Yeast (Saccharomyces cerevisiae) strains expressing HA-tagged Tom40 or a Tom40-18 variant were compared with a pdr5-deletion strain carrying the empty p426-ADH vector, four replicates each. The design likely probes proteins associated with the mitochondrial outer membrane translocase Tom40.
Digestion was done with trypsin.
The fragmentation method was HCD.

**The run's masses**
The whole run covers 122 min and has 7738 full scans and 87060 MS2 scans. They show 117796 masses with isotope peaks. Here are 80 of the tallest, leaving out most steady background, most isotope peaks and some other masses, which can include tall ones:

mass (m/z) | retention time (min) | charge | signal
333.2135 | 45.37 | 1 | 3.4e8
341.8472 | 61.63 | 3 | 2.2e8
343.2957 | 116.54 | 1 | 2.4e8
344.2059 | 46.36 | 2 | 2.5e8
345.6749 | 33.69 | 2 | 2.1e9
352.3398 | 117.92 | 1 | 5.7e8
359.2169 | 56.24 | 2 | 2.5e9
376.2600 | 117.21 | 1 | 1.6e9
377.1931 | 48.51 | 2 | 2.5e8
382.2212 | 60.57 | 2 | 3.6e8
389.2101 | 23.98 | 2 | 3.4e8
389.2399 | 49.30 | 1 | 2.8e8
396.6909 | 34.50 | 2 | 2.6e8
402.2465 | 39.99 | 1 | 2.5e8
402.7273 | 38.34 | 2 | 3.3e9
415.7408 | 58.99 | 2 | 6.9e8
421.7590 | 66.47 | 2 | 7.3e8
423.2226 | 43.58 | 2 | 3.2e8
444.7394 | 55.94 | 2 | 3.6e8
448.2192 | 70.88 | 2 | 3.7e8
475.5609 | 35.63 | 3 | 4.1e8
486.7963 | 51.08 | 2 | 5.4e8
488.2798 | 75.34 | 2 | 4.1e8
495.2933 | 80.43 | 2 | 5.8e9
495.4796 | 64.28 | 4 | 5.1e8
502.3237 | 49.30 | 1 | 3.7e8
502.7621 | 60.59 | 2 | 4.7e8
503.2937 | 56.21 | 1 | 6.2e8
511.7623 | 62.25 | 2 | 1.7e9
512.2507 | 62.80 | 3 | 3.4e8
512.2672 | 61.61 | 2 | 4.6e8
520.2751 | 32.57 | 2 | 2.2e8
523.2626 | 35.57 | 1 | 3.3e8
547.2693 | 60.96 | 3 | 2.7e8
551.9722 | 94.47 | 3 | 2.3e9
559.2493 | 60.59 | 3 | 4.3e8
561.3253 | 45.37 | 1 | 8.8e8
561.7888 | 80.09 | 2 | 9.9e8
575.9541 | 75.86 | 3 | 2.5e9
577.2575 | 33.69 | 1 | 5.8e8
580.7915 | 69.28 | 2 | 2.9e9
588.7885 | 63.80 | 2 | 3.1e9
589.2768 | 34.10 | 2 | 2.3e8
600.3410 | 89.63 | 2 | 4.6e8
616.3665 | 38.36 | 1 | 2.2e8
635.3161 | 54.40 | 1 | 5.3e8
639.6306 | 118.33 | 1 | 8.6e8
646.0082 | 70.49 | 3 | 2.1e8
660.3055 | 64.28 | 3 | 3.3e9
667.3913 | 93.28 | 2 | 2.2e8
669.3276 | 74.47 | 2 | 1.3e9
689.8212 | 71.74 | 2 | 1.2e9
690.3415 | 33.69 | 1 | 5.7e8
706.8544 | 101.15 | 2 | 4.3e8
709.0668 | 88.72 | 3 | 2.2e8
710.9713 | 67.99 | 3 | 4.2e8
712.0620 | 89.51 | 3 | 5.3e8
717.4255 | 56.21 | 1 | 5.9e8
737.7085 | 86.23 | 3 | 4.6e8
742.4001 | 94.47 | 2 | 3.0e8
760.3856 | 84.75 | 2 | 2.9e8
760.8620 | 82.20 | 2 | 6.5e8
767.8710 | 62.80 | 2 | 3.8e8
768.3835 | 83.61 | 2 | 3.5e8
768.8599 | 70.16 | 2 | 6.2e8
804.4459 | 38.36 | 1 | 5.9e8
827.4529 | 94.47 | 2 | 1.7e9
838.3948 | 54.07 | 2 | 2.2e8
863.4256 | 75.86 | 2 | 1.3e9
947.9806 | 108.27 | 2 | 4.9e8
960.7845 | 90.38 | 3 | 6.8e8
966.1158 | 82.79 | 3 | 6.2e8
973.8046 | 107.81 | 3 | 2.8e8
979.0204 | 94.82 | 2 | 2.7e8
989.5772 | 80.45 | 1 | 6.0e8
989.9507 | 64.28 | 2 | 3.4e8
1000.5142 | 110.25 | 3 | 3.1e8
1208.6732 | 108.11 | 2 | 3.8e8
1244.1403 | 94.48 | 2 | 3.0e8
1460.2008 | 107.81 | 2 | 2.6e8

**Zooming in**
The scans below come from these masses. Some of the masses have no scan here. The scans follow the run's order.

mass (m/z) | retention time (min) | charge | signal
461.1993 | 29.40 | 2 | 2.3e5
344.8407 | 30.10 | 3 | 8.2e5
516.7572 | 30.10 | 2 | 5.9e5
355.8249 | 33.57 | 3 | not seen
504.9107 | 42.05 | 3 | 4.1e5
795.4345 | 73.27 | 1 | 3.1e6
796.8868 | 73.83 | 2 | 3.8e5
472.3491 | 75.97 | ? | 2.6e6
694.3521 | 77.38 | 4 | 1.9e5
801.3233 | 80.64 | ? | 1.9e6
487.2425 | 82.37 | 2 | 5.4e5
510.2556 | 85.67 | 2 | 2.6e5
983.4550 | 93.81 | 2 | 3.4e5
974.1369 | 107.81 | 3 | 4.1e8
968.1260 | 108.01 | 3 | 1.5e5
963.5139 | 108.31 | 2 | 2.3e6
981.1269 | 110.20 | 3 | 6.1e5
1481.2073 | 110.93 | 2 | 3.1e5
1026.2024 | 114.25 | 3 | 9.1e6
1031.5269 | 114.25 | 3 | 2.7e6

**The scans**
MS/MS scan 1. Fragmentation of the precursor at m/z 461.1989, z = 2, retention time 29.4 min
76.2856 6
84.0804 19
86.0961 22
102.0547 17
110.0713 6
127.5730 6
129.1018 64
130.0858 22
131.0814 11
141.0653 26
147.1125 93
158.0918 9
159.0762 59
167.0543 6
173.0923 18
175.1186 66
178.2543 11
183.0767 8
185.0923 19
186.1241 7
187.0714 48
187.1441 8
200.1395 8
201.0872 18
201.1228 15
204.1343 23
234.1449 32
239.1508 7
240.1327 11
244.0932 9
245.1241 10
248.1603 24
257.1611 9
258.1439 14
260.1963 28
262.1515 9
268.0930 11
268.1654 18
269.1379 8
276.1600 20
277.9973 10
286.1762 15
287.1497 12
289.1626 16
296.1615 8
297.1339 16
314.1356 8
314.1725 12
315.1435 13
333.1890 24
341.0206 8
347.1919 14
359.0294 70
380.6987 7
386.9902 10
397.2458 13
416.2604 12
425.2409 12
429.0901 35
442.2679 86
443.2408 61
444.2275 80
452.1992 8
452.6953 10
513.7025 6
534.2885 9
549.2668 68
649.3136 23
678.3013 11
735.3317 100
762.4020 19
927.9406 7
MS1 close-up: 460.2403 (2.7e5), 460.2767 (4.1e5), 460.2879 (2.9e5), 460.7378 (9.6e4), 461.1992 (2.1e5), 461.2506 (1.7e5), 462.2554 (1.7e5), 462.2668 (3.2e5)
Assignment: GEGESEASR, 99%
Peaks accounted for: 175.12 -> y1; 262.15 -> y2; 333.19 -> y3; 549.27 -> y5; 678.30 -> y6; 735.33 -> y7; 187.07 -> b2; 244.09 -> b3; 158.09 -> y1-NH3; 245.12 -> y2-NH3; 444.23 -> y4-H2O; 159.08 -> a2; 452.20 -> p-H2O²⁺; 102.05 -> E immonium

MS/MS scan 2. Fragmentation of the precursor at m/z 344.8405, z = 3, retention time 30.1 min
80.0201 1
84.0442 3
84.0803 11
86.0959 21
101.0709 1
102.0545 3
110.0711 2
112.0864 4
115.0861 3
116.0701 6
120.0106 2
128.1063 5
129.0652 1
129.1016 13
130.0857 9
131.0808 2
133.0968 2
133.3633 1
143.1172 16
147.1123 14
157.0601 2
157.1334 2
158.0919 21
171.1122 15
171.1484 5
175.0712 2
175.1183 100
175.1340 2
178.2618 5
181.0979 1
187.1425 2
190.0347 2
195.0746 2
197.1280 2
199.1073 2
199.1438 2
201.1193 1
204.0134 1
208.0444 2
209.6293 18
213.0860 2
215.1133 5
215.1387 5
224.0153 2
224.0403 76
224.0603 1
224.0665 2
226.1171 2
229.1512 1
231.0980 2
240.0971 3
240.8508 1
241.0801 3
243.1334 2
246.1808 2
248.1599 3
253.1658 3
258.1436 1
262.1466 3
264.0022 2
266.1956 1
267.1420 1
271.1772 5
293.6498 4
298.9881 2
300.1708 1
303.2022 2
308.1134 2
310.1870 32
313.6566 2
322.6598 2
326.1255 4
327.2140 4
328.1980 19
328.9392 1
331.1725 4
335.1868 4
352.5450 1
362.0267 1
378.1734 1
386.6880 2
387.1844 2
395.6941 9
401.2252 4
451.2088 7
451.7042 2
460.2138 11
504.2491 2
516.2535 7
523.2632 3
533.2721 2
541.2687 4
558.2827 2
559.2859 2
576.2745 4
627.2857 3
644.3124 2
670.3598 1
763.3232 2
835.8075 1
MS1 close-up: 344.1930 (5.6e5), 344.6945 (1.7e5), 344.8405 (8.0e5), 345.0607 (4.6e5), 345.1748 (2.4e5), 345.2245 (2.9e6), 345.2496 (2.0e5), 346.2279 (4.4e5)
Assignment: LEEQDSRR, 99%
Peaks accounted for: 175.12 -> y1; 209.63 -> y3²⁺; 533.27 -> y4; 267.14 -> y4²⁺; 331.17 -> y5²⁺; 395.69 -> y6²⁺; 460.21 -> y7²⁺; 243.13 -> b2; 158.09 -> y1-NH3; 401.23 -> y3-NH3; 201.12 -> y3-NH3²⁺; 516.25 -> y4-NH3; 644.31 -> y5-NH3; 322.66 -> y5-NH3²⁺; 386.69 -> y6-H2O²⁺; 387.18 -> y6-NH3²⁺; 451.21 -> y7-H2O²⁺; 451.70 -> y7-NH3²⁺; 215.14 -> a2; 84.04 -> E-H2O immonium; 86.10 -> L/I immonium; 101.07 -> Q immonium; 102.05 -> E immonium; 112.09 -> R-NH3 immonium

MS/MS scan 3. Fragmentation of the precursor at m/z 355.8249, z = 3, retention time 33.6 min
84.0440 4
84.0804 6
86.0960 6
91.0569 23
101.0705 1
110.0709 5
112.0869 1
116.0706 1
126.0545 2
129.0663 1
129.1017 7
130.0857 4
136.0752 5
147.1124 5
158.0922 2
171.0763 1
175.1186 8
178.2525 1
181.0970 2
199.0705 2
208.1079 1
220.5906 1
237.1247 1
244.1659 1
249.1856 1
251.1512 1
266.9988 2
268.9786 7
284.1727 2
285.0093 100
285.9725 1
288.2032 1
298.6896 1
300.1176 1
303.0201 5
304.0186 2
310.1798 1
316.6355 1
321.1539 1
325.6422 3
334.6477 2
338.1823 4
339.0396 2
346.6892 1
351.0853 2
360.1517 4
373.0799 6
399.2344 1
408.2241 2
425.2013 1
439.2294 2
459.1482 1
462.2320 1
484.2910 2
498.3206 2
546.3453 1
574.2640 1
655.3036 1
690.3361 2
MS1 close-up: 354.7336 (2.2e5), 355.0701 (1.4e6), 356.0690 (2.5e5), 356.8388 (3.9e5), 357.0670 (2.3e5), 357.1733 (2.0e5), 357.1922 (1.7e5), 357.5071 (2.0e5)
Assignment: ESGHDTTYR, 90%
Peaks accounted for: 175.12 -> y1; 338.18 -> y2; 439.23 -> y3; 655.30 -> y5; 158.09 -> y1-NH3; 321.15 -> y2-NH3; 199.07 -> b2-H2O; 84.04 -> E-H2O immonium; 110.07 -> H immonium; 112.09 -> R-NH3 immonium; 136.08 -> Y immonium

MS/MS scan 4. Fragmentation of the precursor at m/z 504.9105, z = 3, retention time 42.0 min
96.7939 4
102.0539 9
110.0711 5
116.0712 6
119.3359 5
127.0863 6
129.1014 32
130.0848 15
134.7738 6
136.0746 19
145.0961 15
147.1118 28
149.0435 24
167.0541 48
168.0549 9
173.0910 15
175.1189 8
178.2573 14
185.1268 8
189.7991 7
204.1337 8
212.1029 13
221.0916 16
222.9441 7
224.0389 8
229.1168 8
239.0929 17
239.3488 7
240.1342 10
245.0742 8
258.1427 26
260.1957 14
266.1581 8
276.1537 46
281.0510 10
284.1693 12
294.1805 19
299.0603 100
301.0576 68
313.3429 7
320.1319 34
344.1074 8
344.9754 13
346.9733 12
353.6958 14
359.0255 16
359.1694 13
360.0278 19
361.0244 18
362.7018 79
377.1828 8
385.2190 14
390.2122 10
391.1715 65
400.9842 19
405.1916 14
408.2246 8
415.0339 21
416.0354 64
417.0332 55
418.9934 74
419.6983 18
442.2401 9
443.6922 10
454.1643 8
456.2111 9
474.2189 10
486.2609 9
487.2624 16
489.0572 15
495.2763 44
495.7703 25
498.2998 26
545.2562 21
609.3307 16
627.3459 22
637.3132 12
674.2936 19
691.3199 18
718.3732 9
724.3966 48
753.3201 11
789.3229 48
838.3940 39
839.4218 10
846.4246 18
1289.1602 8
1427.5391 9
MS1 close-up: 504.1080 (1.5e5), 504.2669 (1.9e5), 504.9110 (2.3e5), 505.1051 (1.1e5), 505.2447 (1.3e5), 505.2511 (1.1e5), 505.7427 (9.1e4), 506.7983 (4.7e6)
Assignment: KEDTAEDPEITHK, 99%
Peaks accounted for: 147.11 -> y1; 284.17 -> y2; 385.22 -> y3; 498.30 -> y4; 627.35 -> y5; 724.40 -> y6; 362.70 -> y6²⁺; 839.42 -> y7; 258.14 -> b2; 474.22 -> b4; 545.26 -> b5; 674.29 -> b6; 789.32 -> b7; 443.69 -> b8²⁺; 129.10 -> y1-H2O; 130.08 -> y1-NH3; 266.16 -> y2-H2O; 609.33 -> y5-H2O; 353.70 -> y6-H2O²⁺; 240.13 -> b2-H2O; 456.21 -> b4-H2O; 102.05 -> E immonium; 110.07 -> H immonium

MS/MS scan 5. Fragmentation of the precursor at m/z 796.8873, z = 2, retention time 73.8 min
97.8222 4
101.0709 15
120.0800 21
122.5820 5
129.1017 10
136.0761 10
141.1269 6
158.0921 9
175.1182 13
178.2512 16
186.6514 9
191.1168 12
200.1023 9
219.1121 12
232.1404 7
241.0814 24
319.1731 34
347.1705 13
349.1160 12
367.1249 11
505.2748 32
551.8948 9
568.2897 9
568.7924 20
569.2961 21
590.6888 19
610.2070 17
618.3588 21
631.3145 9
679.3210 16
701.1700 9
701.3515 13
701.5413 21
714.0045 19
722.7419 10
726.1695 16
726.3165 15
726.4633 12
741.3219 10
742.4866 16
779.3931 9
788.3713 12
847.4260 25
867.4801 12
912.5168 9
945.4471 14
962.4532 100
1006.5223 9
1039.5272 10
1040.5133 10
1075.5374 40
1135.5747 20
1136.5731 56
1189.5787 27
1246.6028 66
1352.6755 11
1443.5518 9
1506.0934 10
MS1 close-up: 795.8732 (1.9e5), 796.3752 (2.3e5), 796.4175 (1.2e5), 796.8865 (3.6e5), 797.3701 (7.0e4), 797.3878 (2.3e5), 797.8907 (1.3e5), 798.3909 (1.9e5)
Assignment: FAQGNIDNDLSVSGR, 99%
Peaks accounted for: 175.12 -> y1; 232.14 -> y2; 319.17 -> y3; 505.27 -> y5; 618.36 -> y6; 847.43 -> y8; 962.45 -> y9; 1075.54 -> y10; 1189.58 -> y11; 1246.60 -> y12; 219.11 -> b2; 347.17 -> b3; 631.31 -> b6; 158.09 -> y1-NH3; 679.32 -> y13-NH3²⁺; 191.12 -> a2; 788.37 -> p-NH3²⁺; 200.10 -> int AQ; 101.07 -> Q immonium; 120.08 -> F immonium

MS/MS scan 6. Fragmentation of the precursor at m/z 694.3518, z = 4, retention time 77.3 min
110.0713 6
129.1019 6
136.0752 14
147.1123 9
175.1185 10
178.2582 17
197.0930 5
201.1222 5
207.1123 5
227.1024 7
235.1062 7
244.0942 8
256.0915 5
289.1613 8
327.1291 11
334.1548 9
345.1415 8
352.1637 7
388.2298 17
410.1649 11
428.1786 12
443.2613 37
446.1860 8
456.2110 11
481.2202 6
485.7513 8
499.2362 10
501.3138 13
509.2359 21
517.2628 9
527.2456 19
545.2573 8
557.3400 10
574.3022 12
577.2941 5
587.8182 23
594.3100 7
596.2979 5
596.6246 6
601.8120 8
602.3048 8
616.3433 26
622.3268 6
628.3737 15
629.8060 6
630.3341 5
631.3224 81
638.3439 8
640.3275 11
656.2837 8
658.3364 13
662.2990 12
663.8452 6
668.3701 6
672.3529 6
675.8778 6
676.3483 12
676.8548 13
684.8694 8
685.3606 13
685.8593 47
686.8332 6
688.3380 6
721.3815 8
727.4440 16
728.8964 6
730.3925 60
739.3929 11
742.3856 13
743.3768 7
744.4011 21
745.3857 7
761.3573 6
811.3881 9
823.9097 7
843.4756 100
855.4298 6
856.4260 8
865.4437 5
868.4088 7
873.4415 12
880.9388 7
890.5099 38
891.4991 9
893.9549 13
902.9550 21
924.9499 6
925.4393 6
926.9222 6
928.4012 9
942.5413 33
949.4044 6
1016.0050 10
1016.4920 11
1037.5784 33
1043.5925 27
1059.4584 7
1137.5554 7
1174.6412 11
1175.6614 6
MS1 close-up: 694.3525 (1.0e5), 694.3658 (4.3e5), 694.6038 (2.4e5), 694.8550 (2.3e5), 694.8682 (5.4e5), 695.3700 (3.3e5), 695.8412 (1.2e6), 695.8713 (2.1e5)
Assignment: SPLENDPNRPHILYTGPEQDIVNR, 99%
Peaks accounted for: 175.12 -> y1; 289.16 -> y2; 388.23 -> y3; 501.31 -> y4; 616.34 -> y5; 744.40 -> y6; 873.44 -> y7; 485.75 -> y8²⁺; 745.39 -> y19³⁺; 656.28 -> b6; 742.39 -> b13²⁺; 823.91 -> b14²⁺; 902.96 -> b16²⁺; 602.30 -> b16³⁺; 1016.01 -> b18²⁺; 1137.56 -> b20²⁺; 855.43 -> y7-H2O; 856.43 -> y7-NH3; 865.44 -> b15-H2O²⁺; 893.95 -> b16-H2O²⁺; 110.07 -> H immonium; 136.08 -> Y immonium

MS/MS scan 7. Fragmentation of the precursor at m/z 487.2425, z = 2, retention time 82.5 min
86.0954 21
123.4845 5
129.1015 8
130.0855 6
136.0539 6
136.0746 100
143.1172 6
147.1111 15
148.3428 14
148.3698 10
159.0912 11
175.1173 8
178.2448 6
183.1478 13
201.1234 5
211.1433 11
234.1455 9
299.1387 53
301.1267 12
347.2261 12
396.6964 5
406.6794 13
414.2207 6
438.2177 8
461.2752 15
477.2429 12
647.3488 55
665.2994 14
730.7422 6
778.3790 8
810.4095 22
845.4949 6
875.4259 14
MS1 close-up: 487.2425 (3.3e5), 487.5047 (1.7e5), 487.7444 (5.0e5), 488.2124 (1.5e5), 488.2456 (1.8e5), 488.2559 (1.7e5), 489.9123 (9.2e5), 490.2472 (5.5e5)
Assignment: YYWNLSK, 99%
Peaks accounted for: 147.11 -> y1; 234.15 -> y2; 347.23 -> y3; 461.28 -> y4; 647.35 -> y5; 810.41 -> y6; 129.10 -> y1-H2O; 130.09 -> y1-NH3; 299.14 -> a2; 201.12 -> int LS; 301.13 -> int WN; 86.10 -> L/I immonium; 136.07 -> Y immonium; 159.09 -> W immonium

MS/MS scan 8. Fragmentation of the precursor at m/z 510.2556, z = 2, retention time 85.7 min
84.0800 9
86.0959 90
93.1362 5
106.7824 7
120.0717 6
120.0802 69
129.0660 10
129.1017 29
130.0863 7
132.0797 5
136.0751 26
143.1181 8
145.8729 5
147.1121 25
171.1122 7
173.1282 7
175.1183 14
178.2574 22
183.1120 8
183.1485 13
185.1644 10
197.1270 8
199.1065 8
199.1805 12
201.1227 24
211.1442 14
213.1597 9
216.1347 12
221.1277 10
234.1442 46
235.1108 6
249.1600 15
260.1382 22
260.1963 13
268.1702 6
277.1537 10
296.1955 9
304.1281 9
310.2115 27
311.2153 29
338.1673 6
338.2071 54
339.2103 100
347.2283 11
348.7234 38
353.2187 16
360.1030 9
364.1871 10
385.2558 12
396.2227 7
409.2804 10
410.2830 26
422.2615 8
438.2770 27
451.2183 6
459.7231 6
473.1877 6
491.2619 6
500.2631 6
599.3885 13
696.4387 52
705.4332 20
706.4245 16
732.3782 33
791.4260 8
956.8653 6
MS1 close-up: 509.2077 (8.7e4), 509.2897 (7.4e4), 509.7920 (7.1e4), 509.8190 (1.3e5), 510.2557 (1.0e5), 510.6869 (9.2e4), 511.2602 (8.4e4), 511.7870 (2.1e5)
Assignment: unassigned

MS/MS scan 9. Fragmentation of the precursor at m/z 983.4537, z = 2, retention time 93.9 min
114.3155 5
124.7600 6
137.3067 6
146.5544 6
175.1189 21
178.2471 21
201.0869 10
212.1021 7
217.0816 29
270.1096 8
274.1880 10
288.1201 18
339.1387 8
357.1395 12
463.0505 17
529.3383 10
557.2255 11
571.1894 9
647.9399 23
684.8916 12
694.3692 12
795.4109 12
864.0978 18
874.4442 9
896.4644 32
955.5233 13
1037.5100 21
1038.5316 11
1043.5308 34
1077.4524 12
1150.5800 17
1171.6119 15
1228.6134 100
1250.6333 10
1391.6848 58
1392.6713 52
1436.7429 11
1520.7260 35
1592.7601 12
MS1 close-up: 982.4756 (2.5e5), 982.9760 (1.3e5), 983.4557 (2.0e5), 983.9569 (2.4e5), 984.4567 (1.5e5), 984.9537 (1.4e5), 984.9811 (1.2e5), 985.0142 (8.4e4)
Assignment: TDASAEYGQFTTC[+71.0371]FVVR, 90%
Peaks accounted for: 175.12 -> y1; 274.19 -> y2; 694.37 -> y5; 795.41 -> y6; 896.46 -> y7; 1043.53 -> y8; 1171.61 -> y9; 1228.61 -> y10; 1391.68 -> y11; 1520.73 -> y12; 217.08 -> b2; 288.12 -> b3; 270.11 -> b3-H2O; 357.14 -> b4-H2O; 557.23 -> b6-H2O; 201.09 -> int AE

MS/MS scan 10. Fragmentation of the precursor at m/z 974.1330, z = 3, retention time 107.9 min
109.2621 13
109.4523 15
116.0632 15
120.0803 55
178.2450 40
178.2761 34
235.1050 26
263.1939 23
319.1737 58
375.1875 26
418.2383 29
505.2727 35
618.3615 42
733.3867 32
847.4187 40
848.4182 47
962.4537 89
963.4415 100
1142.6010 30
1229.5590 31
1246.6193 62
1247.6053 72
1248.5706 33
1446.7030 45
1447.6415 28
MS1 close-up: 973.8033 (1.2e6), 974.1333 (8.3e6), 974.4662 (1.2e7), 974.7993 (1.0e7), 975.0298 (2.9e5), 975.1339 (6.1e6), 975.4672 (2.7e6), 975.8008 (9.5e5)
Compared with scan 5, the neutral mass is about 1327.62 Da heavier. Recurring here: that scan's y3, y5 and y6.
Assignment: YAFSALFANDNLFAQGNIDN[+0.9840]DLSVSGR, 60%; alternatively YAFSALFANDNLFAQGN[+0.9840]IDNDLSVSGR, 15%; alternatively YAFSALFANDNLFAQGNIDNDLSVSGR with an M+1 precursor, 5%; alternatively other, 20%
Peaks accounted for, taking the likeliest candidate: 319.17 -> y3; 418.24 -> y4; 505.27 -> y5; 618.36 -> y6; 733.39 -> y7; 848.42 -> y8; 963.44 -> y9; 1247.61 -> y12; 1446.70 -> y14; 235.11 -> b2; 1229.56 -> y12-H2O; 120.08 -> F immonium

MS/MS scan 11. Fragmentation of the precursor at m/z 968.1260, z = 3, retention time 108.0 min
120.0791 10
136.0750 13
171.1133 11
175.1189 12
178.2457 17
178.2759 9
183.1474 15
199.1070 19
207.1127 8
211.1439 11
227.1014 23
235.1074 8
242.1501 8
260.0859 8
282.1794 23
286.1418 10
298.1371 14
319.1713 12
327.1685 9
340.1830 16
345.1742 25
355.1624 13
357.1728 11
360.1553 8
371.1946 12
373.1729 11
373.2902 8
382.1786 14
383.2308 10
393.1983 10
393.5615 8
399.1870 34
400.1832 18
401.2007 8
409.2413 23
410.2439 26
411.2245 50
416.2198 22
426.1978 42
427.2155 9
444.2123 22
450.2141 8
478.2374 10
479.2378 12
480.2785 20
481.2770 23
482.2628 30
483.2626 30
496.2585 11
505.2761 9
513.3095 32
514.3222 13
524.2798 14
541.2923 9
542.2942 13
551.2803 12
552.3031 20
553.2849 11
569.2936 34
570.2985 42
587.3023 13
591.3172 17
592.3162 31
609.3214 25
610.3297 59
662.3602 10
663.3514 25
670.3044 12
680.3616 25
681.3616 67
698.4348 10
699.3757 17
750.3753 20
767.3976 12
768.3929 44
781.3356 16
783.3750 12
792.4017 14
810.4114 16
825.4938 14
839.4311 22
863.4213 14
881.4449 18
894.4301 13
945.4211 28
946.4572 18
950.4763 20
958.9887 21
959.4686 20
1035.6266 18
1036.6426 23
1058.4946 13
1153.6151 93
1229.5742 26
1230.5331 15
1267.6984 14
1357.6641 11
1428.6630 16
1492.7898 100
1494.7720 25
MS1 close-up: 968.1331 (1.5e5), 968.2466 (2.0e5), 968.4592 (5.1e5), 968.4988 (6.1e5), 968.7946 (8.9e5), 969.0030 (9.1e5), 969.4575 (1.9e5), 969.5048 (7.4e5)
Assignment: YAFSALFANDNLFAQGNIDN[-17.0265]DLSVSGR, 35%; alternatively other, 65%
Peaks accounted for: 175.12 -> y1; 319.17 -> y3; 505.28 -> y5; 945.42 -> y9; 1058.49 -> y10; 1229.57 -> y12; 1428.66 -> y14; 959.47 -> y18²⁺; 235.11 -> b2; 382.18 -> b3; 670.30 -> y13-H2O²⁺; 207.11 -> a2; 120.08 -> F immonium; 136.08 -> Y immonium

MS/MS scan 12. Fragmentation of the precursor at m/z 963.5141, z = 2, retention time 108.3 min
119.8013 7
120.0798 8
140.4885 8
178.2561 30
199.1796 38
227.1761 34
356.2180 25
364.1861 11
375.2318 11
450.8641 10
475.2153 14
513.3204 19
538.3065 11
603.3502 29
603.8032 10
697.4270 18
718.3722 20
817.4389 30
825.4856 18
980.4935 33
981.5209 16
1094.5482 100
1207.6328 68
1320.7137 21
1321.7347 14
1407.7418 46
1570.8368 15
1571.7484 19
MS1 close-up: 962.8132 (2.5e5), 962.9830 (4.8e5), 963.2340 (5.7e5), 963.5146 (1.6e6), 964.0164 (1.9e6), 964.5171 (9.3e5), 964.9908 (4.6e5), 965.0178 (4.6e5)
Assignment: LLEYSLLNYVDVEISR, 99%
Peaks accounted for: 375.23 -> y3; 603.35 -> y5; 718.37 -> y6; 817.44 -> y7; 980.49 -> y8; 1094.55 -> y9; 1207.63 -> y10; 1320.71 -> y11; 1407.74 -> y12; 1570.84 -> y13; 227.18 -> b2; 356.22 -> b3; 199.18 -> a2; 364.19 -> int YSL

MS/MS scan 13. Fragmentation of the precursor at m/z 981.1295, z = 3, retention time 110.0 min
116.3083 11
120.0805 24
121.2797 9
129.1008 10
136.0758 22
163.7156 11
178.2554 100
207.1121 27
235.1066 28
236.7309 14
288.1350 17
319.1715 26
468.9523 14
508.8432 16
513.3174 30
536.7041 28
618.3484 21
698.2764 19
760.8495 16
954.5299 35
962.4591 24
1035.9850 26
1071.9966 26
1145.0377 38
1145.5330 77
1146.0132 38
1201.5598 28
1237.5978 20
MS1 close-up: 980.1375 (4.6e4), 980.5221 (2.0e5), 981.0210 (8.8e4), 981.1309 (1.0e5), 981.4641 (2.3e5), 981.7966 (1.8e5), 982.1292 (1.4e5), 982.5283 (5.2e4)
Assignment: YAFSALFANDNLFAQGNIDNDLSVSGR plus a sodium ion in place of a proton (+21.982 Da), site not determined, 40%; alternatively other, 60%
Peaks accounted for: 319.17 -> y3; 618.35 -> y6; 962.46 -> y9; 1035.99 -> y19²⁺; 1145.04 -> y21²⁺; 1201.56 -> y22²⁺; 235.11 -> b2; 207.11 -> a2; 120.08 -> F immonium; 136.08 -> Y immonium; 1145.53 -> y21²⁺ iso1

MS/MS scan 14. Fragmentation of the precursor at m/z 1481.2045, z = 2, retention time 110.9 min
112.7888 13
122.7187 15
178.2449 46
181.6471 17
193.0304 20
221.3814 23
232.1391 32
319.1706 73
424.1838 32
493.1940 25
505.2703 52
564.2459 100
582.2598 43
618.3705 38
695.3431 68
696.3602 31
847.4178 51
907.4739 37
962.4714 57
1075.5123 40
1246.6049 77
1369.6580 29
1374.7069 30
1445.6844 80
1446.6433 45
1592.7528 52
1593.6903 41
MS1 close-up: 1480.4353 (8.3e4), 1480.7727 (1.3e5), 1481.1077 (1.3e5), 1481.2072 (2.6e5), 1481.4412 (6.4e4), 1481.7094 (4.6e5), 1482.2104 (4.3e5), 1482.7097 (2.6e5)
Assignment: [+42.0106]-YAFSALFANDNLFAQGNIDNDLSVSGR, 40%; alternatively other, 60%
Peaks accounted for: 232.14 -> y2; 319.17 -> y3; 505.27 -> y5; 847.42 -> y8; 962.47 -> y9; 1075.51 -> y10; 1246.60 -> y12; 1445.68 -> y14; 1592.75 -> y15; 424.18 -> b3; 582.26 -> b5; 695.34 -> b6; 1369.66 -> b12; 564.25 -> b5-H2O

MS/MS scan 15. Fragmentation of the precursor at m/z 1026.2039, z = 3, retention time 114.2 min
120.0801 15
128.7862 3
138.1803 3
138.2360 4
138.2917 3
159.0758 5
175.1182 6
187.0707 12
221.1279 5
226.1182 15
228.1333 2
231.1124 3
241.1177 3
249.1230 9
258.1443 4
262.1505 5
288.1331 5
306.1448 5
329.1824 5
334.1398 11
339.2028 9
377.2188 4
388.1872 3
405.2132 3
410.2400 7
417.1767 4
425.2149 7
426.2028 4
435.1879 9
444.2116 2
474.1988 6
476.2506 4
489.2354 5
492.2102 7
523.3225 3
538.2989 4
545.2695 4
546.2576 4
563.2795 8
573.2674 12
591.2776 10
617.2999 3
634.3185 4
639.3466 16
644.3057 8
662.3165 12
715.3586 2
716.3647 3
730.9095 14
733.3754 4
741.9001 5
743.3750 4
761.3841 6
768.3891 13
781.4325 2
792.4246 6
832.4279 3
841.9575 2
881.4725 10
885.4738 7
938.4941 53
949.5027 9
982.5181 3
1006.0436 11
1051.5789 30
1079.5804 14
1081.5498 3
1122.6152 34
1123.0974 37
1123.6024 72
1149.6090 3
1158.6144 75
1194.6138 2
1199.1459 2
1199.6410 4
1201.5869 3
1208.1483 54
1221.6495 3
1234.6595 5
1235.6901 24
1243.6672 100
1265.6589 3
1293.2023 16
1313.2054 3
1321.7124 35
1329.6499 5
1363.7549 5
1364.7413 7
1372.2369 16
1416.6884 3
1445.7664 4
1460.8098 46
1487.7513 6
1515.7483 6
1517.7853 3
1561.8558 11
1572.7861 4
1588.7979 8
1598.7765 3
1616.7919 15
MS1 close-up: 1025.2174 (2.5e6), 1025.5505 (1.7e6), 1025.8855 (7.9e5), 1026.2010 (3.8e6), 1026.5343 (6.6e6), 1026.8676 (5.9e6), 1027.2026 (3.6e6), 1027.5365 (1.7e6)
Assignment: not identified

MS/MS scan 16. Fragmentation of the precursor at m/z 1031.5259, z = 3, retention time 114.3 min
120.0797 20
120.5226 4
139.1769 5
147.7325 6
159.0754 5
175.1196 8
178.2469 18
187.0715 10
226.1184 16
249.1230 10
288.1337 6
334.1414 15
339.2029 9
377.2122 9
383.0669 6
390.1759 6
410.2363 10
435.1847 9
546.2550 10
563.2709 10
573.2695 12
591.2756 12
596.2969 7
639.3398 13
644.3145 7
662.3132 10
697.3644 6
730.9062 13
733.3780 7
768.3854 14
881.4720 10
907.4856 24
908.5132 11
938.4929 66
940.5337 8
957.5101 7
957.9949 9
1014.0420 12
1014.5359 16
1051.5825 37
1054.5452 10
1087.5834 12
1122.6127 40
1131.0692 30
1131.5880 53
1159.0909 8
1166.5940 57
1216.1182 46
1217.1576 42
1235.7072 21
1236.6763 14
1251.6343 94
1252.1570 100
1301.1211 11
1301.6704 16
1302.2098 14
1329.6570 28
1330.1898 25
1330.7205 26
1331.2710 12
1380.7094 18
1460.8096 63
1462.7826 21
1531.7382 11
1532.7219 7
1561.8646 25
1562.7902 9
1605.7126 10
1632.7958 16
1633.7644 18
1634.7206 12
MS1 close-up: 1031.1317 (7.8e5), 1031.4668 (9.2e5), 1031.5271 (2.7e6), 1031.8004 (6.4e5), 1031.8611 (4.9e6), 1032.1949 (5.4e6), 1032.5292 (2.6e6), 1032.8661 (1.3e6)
Assignment: unknown

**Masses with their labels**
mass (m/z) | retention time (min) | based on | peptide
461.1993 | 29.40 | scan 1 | GEGESEASR
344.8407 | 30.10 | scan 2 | LEEQDSRR
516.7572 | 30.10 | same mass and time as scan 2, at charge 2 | LEEQDSRR
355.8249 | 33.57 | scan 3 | ESGHDTTYR
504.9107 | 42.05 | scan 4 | KEDTAEDPEITHK
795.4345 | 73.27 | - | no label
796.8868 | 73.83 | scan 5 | FAQGNIDNDLSVSGR
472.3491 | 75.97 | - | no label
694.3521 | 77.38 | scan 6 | SPLENDPNRPHILYTGPEQDIVNR
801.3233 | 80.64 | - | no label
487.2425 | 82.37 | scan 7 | YYWNLSK
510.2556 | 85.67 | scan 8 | no label
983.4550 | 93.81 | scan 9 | TDASAEYGQFTTC[+71.0371]FVVR
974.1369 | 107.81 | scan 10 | YAFSALFANDNLFAQGNIDN[+0.9840]DLSVSGR (uncertain)
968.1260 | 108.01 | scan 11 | YAFSALFANDNLFAQGNIDN[-17.0265]DLSVSGR (only a guess)
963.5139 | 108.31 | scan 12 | LLEYSLLNYVDVEISR
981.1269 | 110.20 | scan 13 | YAFSALFANDNLFAQGNIDNDLSVSGR plus a sodium ion in place of a proton (+21.982 Da), site not determined (only a guess)
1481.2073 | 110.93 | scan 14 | [+42.0106]-YAFSALFANDNLFAQGNIDNDLSVSGR (only a guess)
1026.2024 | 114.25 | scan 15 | no label
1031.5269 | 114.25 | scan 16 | no label